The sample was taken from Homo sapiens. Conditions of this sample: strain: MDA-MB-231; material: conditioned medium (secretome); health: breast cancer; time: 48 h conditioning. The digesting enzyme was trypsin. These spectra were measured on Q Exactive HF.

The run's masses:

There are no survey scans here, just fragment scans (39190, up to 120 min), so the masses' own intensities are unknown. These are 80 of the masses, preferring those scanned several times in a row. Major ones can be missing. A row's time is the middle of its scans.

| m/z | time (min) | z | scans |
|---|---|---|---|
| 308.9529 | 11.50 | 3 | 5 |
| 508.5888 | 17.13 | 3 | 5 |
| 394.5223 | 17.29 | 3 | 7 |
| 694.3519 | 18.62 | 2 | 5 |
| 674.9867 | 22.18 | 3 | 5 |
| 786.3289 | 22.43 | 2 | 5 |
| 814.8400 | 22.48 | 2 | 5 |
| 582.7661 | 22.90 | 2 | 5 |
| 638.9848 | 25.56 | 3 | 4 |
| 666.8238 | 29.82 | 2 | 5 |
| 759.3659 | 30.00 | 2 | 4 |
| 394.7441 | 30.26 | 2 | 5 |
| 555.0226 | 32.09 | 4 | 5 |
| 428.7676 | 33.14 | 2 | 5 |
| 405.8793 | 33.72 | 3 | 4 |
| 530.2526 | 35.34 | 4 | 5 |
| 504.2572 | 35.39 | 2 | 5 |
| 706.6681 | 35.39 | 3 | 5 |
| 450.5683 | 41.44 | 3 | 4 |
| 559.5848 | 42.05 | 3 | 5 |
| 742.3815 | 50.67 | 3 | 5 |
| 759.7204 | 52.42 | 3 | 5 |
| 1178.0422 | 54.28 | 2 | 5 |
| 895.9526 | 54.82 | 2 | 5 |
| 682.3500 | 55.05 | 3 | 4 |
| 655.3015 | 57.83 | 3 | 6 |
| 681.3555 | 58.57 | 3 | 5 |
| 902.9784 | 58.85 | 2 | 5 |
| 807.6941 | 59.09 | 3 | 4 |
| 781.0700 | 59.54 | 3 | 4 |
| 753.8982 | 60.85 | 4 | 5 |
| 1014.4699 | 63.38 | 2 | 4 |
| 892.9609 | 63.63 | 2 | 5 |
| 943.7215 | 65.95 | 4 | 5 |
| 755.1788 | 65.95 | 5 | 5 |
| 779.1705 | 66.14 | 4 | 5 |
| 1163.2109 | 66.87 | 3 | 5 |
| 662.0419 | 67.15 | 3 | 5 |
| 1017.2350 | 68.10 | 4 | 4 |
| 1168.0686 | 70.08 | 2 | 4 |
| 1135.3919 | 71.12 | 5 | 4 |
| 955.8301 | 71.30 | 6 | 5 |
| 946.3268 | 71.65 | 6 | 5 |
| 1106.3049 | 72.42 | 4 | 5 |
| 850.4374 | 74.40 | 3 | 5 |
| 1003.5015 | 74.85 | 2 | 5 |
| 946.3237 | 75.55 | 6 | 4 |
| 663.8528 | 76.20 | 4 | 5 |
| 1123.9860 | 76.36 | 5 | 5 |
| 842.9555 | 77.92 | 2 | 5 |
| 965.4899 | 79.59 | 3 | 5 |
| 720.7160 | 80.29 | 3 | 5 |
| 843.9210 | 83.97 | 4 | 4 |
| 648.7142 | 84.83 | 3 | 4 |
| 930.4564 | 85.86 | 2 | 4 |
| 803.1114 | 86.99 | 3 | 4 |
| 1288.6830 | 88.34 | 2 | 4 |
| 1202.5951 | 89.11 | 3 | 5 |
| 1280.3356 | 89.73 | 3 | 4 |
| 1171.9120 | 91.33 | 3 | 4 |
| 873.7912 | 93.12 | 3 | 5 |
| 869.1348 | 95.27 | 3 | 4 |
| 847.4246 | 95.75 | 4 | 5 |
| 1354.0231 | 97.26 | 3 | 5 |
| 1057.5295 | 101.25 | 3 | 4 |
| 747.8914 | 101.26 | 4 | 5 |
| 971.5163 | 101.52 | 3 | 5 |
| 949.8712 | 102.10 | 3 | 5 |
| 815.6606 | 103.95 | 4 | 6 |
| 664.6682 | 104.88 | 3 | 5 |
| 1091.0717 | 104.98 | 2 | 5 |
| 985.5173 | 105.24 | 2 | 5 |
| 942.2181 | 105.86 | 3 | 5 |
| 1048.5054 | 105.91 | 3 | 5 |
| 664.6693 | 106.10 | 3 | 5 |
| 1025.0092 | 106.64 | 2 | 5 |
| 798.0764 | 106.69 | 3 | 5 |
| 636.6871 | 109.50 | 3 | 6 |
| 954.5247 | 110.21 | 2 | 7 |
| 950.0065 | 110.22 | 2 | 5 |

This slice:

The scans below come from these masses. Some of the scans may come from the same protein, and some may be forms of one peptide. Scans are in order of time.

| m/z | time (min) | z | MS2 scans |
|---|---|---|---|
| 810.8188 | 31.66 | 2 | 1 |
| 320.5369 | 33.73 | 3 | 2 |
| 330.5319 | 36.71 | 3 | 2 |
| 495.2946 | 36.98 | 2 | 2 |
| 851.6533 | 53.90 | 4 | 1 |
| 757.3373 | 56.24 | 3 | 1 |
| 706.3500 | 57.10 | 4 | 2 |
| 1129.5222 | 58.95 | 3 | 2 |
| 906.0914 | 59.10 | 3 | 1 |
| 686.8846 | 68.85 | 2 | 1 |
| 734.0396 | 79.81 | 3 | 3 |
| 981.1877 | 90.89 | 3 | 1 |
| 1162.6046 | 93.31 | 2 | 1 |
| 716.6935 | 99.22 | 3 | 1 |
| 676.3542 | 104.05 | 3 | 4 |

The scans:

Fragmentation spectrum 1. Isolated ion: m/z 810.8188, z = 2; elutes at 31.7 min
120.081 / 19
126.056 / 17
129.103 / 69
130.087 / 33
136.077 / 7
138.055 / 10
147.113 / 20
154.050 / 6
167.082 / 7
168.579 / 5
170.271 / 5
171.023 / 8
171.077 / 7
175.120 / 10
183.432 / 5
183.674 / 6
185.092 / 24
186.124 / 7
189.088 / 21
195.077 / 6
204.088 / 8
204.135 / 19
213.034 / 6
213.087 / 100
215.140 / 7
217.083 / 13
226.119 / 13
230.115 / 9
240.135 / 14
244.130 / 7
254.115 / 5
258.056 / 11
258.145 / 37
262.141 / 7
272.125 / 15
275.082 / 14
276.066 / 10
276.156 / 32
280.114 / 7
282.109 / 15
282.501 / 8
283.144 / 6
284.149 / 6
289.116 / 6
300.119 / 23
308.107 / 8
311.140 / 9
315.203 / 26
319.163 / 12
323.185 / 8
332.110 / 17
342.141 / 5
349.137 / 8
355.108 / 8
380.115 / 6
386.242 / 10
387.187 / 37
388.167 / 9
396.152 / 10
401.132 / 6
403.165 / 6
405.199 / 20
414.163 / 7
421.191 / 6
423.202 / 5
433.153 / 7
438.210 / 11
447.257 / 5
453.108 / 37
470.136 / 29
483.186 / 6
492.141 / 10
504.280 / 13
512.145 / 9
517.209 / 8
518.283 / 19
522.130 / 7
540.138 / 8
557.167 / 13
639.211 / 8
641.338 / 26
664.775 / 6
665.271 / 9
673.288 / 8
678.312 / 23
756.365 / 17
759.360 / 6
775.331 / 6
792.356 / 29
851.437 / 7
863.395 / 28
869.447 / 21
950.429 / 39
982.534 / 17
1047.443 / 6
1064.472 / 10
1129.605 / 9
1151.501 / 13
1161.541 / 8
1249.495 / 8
Best candidate: unknown

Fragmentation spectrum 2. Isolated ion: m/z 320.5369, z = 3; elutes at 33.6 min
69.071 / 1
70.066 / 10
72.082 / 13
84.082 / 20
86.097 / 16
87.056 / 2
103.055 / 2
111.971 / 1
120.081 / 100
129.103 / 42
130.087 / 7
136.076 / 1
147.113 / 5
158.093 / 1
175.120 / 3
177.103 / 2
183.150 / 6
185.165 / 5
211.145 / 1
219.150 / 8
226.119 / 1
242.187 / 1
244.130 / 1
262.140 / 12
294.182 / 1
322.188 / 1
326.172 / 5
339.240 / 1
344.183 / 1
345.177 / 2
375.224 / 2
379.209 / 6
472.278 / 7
Best candidate: FVIKPIDK (confidence 99%)
Annotation:
* 120.081 = imm F
* 129.103 = y1-H2O+
* 84.082 = imm K-NH3
* 86.097 = imm L/I
* 72.082 = imm V
* 262.140 = y2+
* 70.066 = imm P
* 219.150 = a2+
* 472.278 = y4+
* 130.087 = y1-NH3+
* 183.150 = int. PI-CO
* 147.113 = y1+
* 326.172 = int. PID
* 375.224 = y3+
* 211.145 = int. PI
* 242.187 = int. IK
* 244.130 = y2-H2O+
* 339.240 = int. IKP

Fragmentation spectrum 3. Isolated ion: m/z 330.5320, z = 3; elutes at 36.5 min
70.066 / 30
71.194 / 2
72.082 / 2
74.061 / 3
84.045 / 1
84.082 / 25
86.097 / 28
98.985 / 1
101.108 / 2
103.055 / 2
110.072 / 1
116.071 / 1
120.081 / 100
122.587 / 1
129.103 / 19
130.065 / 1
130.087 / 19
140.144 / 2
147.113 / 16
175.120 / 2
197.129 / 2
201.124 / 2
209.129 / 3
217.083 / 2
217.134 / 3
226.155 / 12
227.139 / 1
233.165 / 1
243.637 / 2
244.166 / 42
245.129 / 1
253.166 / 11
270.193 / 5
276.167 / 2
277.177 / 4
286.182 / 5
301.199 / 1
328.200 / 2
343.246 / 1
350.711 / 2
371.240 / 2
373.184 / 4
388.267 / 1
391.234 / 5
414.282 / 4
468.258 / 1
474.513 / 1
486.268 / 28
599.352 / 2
Best candidate: LRTDLFPK (confidence 99%)
Annotation:
* 120.081 = imm F
* 244.166 = y2+
* 70.066 = imm P
* 486.268 = b4+
* 86.097 = imm L/I
* 84.082 = imm K-NH3
* 129.103 = y1-H2O+
* 130.087 = y1-NH3+
* 147.113 = y1+
* 226.155 = y2-H2O+
* 253.166 = b2-NH3+
* 391.234 = y3+
* 270.193 = b2+
* 373.184 = int. RTD
* 217.134 = int. FP-CO
* 74.061 = y1++
* 371.240 = b3+
* 217.083 = int. TD
* 243.637 = b4++
* 599.352 = b5+
* 101.108 = imm K
* 227.139 = y2-NH3+
* 122.587 = y2++
* 343.246 = a3+
* 468.258 = b4-H2O+
* 245.129 = int. FP

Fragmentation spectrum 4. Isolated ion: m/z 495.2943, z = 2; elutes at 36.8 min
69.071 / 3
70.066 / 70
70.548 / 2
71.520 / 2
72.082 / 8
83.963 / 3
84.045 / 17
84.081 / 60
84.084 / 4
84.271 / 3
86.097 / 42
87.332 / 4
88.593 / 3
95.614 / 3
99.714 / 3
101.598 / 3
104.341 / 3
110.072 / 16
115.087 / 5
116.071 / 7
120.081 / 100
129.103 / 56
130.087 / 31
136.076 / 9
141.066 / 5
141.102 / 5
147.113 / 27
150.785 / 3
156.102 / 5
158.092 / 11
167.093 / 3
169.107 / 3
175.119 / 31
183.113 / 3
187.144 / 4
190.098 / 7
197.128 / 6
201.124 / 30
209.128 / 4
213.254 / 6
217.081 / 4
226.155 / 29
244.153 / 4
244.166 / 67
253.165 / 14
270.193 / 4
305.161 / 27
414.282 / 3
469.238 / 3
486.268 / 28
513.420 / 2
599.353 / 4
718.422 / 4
The same neutral mass as scan 3, in a different charge state and at about the same time. Shared peaks include scan 3's b2+, b4+, b5+, y1+ and y2+.
Best candidate: LRTDLFPK (confidence 95%)
Annotation:
* 120.081 = imm F
* 70.066 = imm P
* 244.166 = y2+
* 84.081 = imm K-NH3
* 129.103 = y1-H2O+
* 86.097 = imm L/I
* 130.087 = y1-NH3+
* 226.155 = y2-H2O+
* 486.268 = b4+
* 147.113 = y1+
* 253.165 = b2-NH3+
* 270.193 = b2+
* 244.153 = y4-NH3++
* 599.353 = b5+
* 217.081 = int. TD
* 469.238 = b4-NH3+

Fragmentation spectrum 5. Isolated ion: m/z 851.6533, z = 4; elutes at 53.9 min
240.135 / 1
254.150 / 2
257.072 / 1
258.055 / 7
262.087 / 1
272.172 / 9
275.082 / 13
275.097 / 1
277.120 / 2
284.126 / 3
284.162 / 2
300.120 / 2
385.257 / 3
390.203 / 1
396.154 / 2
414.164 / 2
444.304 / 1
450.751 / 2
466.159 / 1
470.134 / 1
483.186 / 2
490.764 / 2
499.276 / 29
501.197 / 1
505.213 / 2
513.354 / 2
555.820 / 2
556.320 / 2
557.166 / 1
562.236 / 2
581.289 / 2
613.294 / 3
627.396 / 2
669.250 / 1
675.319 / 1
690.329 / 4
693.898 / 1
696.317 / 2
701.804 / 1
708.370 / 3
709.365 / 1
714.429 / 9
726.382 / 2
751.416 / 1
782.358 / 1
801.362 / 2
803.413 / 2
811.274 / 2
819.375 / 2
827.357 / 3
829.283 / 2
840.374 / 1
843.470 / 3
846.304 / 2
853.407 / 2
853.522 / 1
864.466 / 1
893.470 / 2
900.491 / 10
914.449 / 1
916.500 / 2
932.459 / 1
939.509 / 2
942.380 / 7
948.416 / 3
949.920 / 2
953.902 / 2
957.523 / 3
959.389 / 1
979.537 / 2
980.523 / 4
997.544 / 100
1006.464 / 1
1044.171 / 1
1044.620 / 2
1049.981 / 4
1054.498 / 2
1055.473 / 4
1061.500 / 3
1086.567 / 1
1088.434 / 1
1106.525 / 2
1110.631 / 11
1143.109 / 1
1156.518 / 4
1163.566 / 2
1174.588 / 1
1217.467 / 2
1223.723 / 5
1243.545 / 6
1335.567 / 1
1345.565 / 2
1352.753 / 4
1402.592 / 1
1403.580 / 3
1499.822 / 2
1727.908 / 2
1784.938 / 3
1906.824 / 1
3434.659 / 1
Best candidate: C[Carbamidomethyl]NPDSNSANC[Carbamidomethyl]LEEKGPMFELLPGESNKIPR (confidence 99%)
Annotation:
* 997.544 = y9+
* 499.276 = y9++
* 275.082 = b2+
* 1110.631 = y10+
* 900.491 = y8+
* 272.172 = y2+
* 714.429 = y6+
* 258.055 = b2-NH3+
* 1243.545 = b22-H2O++
* 1223.723 = y11+
* 1352.753 = y12+
* 980.523 = y9-NH3+
* 284.126 = int. PGE
* 385.257 = y3+
* 613.294 = int. PGESNK
* 1784.938 = y16+
* 843.470 = y7+
* 556.320 = y10++ isotope
* 277.120 = int. FE
* 829.283 = b8-NH3+
* 414.164 = int. NPDS
* 1499.822 = y13+
* 979.537 = y9-H2O+
* 450.751 = y8++
* 627.396 = y5+
* 555.820 = y10++
* 300.120 = int. PDS
* 505.213 = int. PMFE
* 513.354 = y4+
* 1727.908 = y15+
* 846.304 = b8+
* 490.764 = y9-NH3++
* 864.466 = y15++
* 257.072 = b2-H2O+
* 470.134 = b4-NH3+
* 557.166 = b5-NH3+
* 390.203 = int. FEL
* 501.197 = int. PDSNS

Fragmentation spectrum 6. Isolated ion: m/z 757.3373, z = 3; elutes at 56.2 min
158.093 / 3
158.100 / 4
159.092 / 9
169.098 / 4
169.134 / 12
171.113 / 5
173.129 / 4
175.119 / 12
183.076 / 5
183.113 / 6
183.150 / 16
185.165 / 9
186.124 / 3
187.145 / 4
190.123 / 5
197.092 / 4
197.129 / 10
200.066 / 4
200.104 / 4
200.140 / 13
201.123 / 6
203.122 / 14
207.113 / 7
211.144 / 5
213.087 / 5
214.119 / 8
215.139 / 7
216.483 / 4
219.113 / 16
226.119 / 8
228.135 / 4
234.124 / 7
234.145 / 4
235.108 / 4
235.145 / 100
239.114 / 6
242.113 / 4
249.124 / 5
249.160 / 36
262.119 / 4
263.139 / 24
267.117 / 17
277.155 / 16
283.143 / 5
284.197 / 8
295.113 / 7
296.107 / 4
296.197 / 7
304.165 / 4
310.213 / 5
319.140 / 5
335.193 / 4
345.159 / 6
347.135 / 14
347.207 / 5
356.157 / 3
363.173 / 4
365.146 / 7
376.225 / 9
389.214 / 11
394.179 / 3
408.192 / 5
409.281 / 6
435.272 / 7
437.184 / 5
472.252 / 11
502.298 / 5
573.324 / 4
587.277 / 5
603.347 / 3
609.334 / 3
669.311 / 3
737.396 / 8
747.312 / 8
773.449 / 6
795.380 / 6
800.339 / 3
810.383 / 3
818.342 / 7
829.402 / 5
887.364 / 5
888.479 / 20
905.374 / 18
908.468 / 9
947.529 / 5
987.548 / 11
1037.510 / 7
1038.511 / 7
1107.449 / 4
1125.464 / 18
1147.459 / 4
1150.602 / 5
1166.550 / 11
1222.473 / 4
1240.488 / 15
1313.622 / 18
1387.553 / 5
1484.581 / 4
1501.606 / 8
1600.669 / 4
Best candidate: YVLYMVNFDGYSAC[Carbamidomethyl]DHTSK (confidence 99%)
Annotation:
* 235.145 = a2+
* 263.139 = b2+
* 1125.464 = y10+
* 905.374 = y8+
* 1240.488 = y11+
* 472.252 = y4+
* 376.225 = b3+
* 159.092 = y3-H2O++
* 747.312 = y6+
* 1501.606 = y13+
* 818.342 = y7+
* 345.159 = int. MVN
* 1387.553 = y12+
* 408.192 = int. LYM
* 587.277 = y5+
* 887.364 = y8-H2O+
* 335.193 = y3+
* 1107.449 = y10-H2O+
* 1484.581 = y13-NH3+
* 1600.669 = y14+
* 234.145 = y2+
* 1222.473 = y11-H2O+
* 394.179 = int. YMV
* 800.339 = y7-H2O+
Likely also present: AKFEELNMDLFR (2+, m/z 756.88): y1+ 175.119, b2+ 200.140, b3+ 347.207, y3+ 435.272, y6+ 795.380, y7+ 908.468, y8+ 1037.510, y9+ 1166.550, y10+ 1313.622

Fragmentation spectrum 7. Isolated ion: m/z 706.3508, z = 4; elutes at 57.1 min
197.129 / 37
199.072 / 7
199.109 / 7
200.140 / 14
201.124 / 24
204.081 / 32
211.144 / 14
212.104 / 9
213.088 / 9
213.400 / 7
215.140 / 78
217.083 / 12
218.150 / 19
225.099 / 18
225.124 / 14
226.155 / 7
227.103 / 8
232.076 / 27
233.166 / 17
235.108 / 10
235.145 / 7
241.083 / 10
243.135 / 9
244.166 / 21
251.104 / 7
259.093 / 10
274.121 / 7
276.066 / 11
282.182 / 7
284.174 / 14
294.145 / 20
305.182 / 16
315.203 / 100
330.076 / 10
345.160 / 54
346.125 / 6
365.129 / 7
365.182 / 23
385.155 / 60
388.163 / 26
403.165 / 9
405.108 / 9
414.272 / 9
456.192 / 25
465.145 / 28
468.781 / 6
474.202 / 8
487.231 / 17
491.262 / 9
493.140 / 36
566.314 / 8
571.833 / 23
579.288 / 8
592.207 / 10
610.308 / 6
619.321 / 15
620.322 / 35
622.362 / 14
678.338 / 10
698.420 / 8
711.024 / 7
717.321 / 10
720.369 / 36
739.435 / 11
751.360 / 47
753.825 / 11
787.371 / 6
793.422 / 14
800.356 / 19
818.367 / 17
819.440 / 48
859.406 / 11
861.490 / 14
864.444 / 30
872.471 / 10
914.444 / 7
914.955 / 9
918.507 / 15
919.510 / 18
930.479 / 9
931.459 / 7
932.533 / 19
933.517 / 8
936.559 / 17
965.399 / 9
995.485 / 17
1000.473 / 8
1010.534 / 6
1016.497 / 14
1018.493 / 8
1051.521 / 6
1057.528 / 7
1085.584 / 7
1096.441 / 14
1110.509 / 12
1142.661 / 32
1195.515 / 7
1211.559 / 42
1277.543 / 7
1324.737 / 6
Best candidate: SHYVTETLSEEEAGFPLAYTVTIHK (confidence 90%)
Annotation:
* 1142.661 = y10+
* 388.163 = b3+
* 571.833 = y10++
* 800.356 = b7-H2O+
* 932.533 = y8+
* 225.099 = b2+
* 818.367 = b7+
* 487.231 = b4+
* 861.490 = y7+
* 284.174 = y2+
* 717.321 = b6+
* 698.420 = y6+
* 1000.473 = b9-H2O+
* 1018.493 = b9+
* 931.459 = b8+

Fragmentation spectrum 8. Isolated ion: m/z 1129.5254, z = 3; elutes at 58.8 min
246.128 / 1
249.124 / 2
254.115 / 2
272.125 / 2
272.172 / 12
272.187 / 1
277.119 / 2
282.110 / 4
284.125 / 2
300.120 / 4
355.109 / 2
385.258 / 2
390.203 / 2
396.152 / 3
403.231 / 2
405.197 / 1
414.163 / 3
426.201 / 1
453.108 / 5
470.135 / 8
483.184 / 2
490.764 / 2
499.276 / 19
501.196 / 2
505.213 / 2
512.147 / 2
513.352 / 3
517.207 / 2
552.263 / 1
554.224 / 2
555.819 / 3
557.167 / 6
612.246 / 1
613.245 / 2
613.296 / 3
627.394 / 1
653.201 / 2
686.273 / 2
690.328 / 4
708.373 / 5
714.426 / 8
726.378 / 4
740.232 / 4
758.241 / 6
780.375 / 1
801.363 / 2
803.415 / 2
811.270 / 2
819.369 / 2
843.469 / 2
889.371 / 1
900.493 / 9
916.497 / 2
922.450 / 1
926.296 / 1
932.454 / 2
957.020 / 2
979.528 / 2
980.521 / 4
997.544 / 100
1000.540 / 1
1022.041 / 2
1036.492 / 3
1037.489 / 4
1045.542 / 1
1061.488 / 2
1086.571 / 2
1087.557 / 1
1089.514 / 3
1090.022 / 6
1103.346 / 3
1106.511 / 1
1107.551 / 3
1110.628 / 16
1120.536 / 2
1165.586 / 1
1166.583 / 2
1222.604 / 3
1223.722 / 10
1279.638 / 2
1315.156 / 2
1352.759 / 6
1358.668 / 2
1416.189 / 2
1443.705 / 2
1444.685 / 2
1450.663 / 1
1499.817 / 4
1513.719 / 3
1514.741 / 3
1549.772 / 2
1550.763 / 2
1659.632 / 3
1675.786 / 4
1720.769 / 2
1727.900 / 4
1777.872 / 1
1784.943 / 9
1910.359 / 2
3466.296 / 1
Against scan 5, this peptide measures about 17.03 Da lighter. Recurring here: that scan's y9++, y10+, y10++, y11+, y12+, y13+, y15+ and y16+.
Best candidate: C[Carbamidomethyl]N[Ammonia-loss]PDSNSANC[Carbamidomethyl]LEEKGPMFELLPGESNKIPR (confidence 70%); else other (confidence 30%)
Annotation:
* 997.544 = y9+
* 499.276 = y9++
* 1110.628 = y10+
* 272.172 = y2+
* 1223.722 = y11+
* 900.493 = y8+
* 1784.943 = y16+
* 714.426 = y6+
* 470.135 = b4+
* 1352.759 = y12+
* 557.167 = b5+
* 758.241 = b7+
* 453.108 = b4-NH3+
* 300.120 = int. PDS
* 740.232 = b7-H2O+
* 1499.817 = y13+
* 980.521 = y9-NH3+
* 282.110 = int. PDS-H2O
* 1727.900 = y15+
* 613.296 = int. PGESNK
* 555.819 = y10++
* 414.163 = int. PDSN
* 1659.632 = b15+
* 1103.346 = b10+
* 513.352 = y4+
* 653.201 = b6-H2O+
* 979.528 = y9-H2O+
* 1315.156 = y23++
* 277.119 = int. FE
* 811.270 = b8-H2O+
* 385.258 = y3+
* 1358.668 = y24++
* 843.469 = y7+
* 355.109 = b3+
* 517.207 = int. NC[Carbamidomethyl]LE
* 1279.638 = y22++
* 505.213 = int. PMFE
* 957.020 = y17++
* 490.764 = y9-NH3++
* 390.203 = int. FEL
* 284.125 = int. PGE
* 249.124 = int. FE-CO
* 501.196 = int. PDSNS
* 926.296 = b9-NH3+
* 627.394 = y5+

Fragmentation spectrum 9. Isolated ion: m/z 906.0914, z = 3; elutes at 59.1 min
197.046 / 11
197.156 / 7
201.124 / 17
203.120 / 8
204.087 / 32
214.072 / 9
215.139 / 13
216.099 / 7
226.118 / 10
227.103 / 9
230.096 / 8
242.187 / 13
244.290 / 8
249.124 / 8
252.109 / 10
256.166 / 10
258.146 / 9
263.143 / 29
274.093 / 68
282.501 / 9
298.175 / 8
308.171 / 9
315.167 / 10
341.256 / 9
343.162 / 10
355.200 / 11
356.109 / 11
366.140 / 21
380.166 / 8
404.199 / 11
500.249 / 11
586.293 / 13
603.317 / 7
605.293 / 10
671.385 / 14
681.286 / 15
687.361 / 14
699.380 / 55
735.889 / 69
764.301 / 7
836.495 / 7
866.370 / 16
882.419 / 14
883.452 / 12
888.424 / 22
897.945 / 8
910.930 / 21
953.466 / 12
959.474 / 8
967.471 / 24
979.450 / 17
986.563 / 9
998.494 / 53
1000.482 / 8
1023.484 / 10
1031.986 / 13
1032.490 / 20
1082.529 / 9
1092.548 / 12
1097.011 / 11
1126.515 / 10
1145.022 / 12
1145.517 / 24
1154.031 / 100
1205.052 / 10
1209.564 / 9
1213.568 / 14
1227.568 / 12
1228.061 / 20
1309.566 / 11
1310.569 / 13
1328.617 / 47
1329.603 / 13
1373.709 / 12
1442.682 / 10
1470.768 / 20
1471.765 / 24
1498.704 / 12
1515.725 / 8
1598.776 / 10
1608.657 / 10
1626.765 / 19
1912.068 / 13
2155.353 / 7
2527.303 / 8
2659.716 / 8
Best candidate: SLDRNLPSDSQDLGQHGLEEDFML (confidence 99%)
Annotation:
* 1154.031 = b21++
* 699.380 = b6+
* 998.494 = b9+
* 1328.617 = b12+
* 263.143 = y2+
* 1145.517 = b21-NH3++
* 967.471 = b18++
* 910.930 = b17++
* 1228.061 = b22++ isotope
* 1032.490 = b19++ isotope
* 1626.765 = b15+
* 201.124 = b2+
* 882.419 = b16++
* 1213.568 = b11+
* 671.385 = a6+
* 1031.986 = b19++
* 586.293 = b5+
* 1145.022 = b21-H2O++
* 1498.704 = b14+
* 1227.568 = b22++
* 883.452 = b8+
* 1023.484 = b19-NH3++
* 1598.776 = a15+
* 308.171 = int. HGL
* 380.166 = int. GQHG
* 298.175 = int. LPS

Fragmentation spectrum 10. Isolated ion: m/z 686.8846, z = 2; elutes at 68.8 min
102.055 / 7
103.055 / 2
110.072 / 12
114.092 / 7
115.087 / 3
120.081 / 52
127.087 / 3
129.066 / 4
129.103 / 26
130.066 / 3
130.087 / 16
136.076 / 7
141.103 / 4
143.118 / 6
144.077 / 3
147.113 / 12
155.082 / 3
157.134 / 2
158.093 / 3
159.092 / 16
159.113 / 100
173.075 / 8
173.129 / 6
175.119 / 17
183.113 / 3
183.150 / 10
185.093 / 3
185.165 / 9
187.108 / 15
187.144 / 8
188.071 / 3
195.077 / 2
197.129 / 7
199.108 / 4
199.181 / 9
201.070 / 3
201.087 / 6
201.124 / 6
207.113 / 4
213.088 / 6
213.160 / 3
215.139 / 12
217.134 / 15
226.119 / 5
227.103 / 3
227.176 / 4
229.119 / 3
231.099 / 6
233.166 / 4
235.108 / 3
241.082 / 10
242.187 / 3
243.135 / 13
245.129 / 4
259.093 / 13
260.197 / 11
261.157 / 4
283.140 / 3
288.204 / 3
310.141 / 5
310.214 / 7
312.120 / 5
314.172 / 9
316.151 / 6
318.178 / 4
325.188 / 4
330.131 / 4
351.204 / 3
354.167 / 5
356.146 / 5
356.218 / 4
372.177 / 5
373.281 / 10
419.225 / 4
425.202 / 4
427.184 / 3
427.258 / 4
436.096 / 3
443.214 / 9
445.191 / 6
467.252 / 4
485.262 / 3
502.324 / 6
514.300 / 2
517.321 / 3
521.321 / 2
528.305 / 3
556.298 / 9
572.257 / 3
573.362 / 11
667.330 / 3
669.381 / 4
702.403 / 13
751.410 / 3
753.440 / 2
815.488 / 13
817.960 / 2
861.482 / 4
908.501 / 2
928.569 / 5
Best candidate: SVEELLEAELLK (confidence 99%)
Annotation:
* 159.113 = a2+
* 129.103 = y1-H2O+
* 130.087 = y1-NH3+
* 187.108 = b2+
* 702.403 = y6+
* 815.488 = y7+
* 147.113 = y1+
* 260.197 = y2+
* 573.362 = y5+
* 373.281 = y3+
* 443.214 = int. LEAE
* 314.172 = int. LEA
* 102.055 = imm E
* 316.151 = b3+
* 445.191 = b4+
* 502.324 = y4+
* 312.120 = int. EAE-H2O
* 372.177 = int. EEL
* 928.569 = y8+
* 354.167 = int. EEL-H2O
* 330.131 = int. EAE
* 356.218 = int. ELL
* 427.258 = int. LLEA
* 427.184 = b4-H2O+
* 485.262 = int. EELL
* 242.187 = y2-H2O+

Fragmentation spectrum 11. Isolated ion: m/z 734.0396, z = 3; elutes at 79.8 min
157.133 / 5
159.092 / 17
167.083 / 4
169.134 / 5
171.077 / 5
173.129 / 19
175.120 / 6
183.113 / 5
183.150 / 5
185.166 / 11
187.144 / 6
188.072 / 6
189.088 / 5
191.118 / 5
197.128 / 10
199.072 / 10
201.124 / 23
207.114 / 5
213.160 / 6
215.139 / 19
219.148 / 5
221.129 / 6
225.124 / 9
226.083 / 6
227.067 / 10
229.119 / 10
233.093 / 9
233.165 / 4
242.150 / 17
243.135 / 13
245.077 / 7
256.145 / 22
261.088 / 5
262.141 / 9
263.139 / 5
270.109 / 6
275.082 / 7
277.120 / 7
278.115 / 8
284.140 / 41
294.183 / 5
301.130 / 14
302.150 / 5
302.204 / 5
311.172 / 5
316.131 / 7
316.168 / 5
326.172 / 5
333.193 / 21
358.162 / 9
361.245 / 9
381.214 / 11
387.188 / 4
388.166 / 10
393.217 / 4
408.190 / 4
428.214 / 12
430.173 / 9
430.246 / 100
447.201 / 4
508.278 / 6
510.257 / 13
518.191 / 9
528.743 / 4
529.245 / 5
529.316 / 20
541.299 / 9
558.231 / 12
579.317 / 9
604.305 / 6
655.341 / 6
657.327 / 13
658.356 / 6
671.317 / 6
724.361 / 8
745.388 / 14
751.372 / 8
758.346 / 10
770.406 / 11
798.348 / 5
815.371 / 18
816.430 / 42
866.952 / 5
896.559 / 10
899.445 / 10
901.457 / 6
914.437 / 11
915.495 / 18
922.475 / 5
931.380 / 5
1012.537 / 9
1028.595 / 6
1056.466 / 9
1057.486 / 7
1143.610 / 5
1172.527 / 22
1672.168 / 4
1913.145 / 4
Best candidate: LQADLNC[Carbamidomethyl]LEDLVASEVPWK (confidence 99%)
Annotation:
* 430.246 = y3+
* 816.430 = y7+
* 1172.527 = b10+
* 333.193 = y2+
* 529.316 = y4+
* 815.371 = b7+
* 915.495 = y8+
* 242.150 = b2+
* 159.092 = imm W
* 745.388 = y6+
* 428.214 = b4+
* 388.166 = int. LNC[Carbamidomethyl]
* 518.191 = int. C[Carbamidomethyl]LED
* 225.124 = b2-NH3+
* 541.299 = b5+
* 358.162 = int. LED
* 658.356 = y5+
* 655.341 = b6+
* 207.114 = y3-NH3++
* 326.172 = int. EVP
* 798.348 = b7-NH3+
* 1143.610 = y10+
* 316.168 = y2-NH3+
* 387.188 = int. VASE

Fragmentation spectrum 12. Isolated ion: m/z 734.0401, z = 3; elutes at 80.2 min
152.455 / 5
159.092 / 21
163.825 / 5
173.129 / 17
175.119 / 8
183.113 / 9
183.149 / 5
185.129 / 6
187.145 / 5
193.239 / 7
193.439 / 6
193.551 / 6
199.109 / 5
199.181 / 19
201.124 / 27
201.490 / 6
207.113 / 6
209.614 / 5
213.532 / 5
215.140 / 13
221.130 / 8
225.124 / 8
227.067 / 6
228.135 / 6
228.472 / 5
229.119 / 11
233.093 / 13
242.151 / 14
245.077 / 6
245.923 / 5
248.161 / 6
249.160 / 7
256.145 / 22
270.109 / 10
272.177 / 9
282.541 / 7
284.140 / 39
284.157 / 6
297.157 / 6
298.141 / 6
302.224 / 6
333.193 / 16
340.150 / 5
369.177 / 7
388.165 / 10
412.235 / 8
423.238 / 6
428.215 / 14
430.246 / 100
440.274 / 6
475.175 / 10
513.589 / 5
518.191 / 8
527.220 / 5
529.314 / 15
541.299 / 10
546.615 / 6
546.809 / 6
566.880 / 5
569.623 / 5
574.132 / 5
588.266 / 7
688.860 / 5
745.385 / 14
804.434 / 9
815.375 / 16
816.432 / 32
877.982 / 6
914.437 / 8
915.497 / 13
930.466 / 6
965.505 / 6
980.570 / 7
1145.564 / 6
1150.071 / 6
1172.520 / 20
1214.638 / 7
Same precursor as scan 11 and at about the same time. Shared peaks include that scan's b7+, b10+, y2+, y3+, y4+, y6+, y7+ and y8+.
Best candidate: LQADLNC[Carbamidomethyl]LEDLVASEVPWK (confidence 99%)
Annotation:
* 430.246 = y3+
* 816.432 = y7+
* 159.092 = imm W
* 1172.520 = b10+
* 815.375 = b7+
* 333.193 = y2+
* 529.314 = y4+
* 428.215 = b4+
* 242.151 = b2+
* 745.385 = y6+
* 915.497 = y8+
* 541.299 = b5+
* 388.165 = int. LNC[Carbamidomethyl]
* 225.124 = b2-NH3+
* 412.235 = y3-H2O+
* 518.191 = int. C[Carbamidomethyl]LED
* 207.113 = y3-NH3++

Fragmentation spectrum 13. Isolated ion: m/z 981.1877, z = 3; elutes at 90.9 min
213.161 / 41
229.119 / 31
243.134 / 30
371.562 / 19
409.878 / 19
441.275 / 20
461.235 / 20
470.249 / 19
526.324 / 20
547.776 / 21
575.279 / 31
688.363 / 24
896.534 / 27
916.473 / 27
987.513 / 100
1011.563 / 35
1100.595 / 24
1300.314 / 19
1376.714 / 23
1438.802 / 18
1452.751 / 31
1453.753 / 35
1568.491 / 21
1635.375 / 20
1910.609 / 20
Best candidate: VLVEWLRDPSQELEFIADILNQDAK (confidence 99%)
Annotation:
* 987.513 = y9+
* 213.161 = b2+
* 1453.753 = b12+ isotope
* 1011.563 = b8+
* 1452.751 = b12+
* 229.119 = int. VE
* 575.279 = y5+
* 243.134 = int. EL
* 916.473 = y8+
* 896.534 = b7+
* 688.363 = y6+
* 1100.595 = y10+
* 1376.714 = y12+
* 441.275 = b4+
* 461.235 = y4+

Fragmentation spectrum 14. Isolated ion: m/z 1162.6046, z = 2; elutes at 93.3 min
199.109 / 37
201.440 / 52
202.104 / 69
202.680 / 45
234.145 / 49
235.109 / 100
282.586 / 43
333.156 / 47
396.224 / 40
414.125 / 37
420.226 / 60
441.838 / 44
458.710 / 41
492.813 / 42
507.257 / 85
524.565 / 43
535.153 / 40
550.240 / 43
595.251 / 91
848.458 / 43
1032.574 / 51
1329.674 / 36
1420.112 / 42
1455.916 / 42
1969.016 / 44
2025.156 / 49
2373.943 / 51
Best candidate: DFANFVLQDQLALDLLSWSK as its M+1 isotope (confidence 85%); else other (confidence 15%)
Annotation:
* 235.109 = a2+
* 595.251 = b5+
* 507.257 = y4+
* 420.226 = y3+
* 1032.574 = y9+
* 234.145 = y2+
* 333.156 = int. FAN
* 848.458 = y7+

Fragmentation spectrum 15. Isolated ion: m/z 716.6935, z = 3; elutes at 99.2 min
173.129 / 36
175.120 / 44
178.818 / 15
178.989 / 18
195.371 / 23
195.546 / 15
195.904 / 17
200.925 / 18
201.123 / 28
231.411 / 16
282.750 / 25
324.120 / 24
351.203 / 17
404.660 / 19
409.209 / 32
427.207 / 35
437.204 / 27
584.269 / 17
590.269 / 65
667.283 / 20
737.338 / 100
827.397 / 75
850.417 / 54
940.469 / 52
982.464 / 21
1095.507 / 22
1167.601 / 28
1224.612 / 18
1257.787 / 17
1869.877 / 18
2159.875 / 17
Best candidate: [Gln->pyro-Glu]-QPDLFKDIINMLFYHDR (confidence 99%)
Annotation:
* 737.338 = y5+
* 827.397 = b7+
* 590.269 = y4+
* 850.417 = y6+
* 940.469 = b8+
* 175.120 = y1+
* 427.207 = y3+
* 409.209 = a4+
* 1167.601 = b10+
* 437.204 = b4+
* 324.120 = b3+
* 1095.507 = y8+
* 584.269 = b5+

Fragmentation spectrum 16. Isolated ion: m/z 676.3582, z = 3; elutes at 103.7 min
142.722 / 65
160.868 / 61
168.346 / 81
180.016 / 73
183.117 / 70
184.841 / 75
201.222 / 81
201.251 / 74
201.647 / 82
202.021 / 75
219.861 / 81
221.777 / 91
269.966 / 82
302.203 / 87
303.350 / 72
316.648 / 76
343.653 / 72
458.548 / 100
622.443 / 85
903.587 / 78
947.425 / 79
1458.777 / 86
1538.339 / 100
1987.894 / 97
Best candidate: NAEQAATQLKVQLQEAER (confidence 60%); else other (confidence 40%)
Annotation:
* 316.648 = y5++

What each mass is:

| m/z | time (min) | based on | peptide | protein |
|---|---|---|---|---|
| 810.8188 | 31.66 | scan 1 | unknown | - |
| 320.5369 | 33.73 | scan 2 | FVIKPIDK | MSN (or a close relative) |
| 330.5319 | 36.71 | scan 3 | LRTDLFPK | SRGN |
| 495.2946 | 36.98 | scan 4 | LRTDLFPK | SRGN |
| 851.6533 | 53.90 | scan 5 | C[Carbamidomethyl]NPDSNSANC[Carbamidomethyl]LEEKGPMFELLPGESNKIPR | SRGN |
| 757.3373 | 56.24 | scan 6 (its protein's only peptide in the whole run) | YVLYMVNFDGYSAC[Carbamidomethyl]DHTSK | EFNA5 (rests on one peptide) |
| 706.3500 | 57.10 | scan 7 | SHYVTETLSEEEAGFPLAYTVTIHK | GCNT2 |
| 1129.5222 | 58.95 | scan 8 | C[Carbamidomethyl]N[Ammonia-loss]PDSNSANC[Carbamidomethyl]LEEKGPMFELLPGESNKIPR (uncertain) | SRGN, if the peptide is right |
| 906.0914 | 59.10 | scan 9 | SLDRNLPSDSQDLGQHGLEEDFML | SRGN |
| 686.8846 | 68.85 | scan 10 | SVEELLEAELLK | KTN1 |
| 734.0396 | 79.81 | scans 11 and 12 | LQADLNC[Carbamidomethyl]LEDLVASEVPWK | GCNT2 |
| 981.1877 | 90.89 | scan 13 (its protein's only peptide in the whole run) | VLVEWLRDPSQELEFIADILNQDAK | FNTA (rests on one peptide) |
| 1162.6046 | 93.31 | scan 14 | DFANFVLQDQLALDLLSWSK as its M+1 isotope | GCNT2 |
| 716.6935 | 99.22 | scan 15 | [Gln->pyro-Glu]-QPDLFKDIINMLFYHDR | PYGL |
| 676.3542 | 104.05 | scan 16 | NAEQAATQLKVQLQEAER (uncertain) | KTN1, if the peptide is right |

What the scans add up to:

- Scans 3, 4, 5 and 9: 3 peptides of Serglycin (SRGN, P10124). These scans cover residues 40-77 and 135-158 of its 158 residues. Scan 8 may belong here too.
- Scans 7, 11, 12 and 14: 3 peptides of N-acetyllactosaminide beta-1,6-N-acetylglucosaminyl-transferase (GCNT2, Q8N0V5). These scans cover residues 81-105, 167-185 and 272-291 of its 402 residues.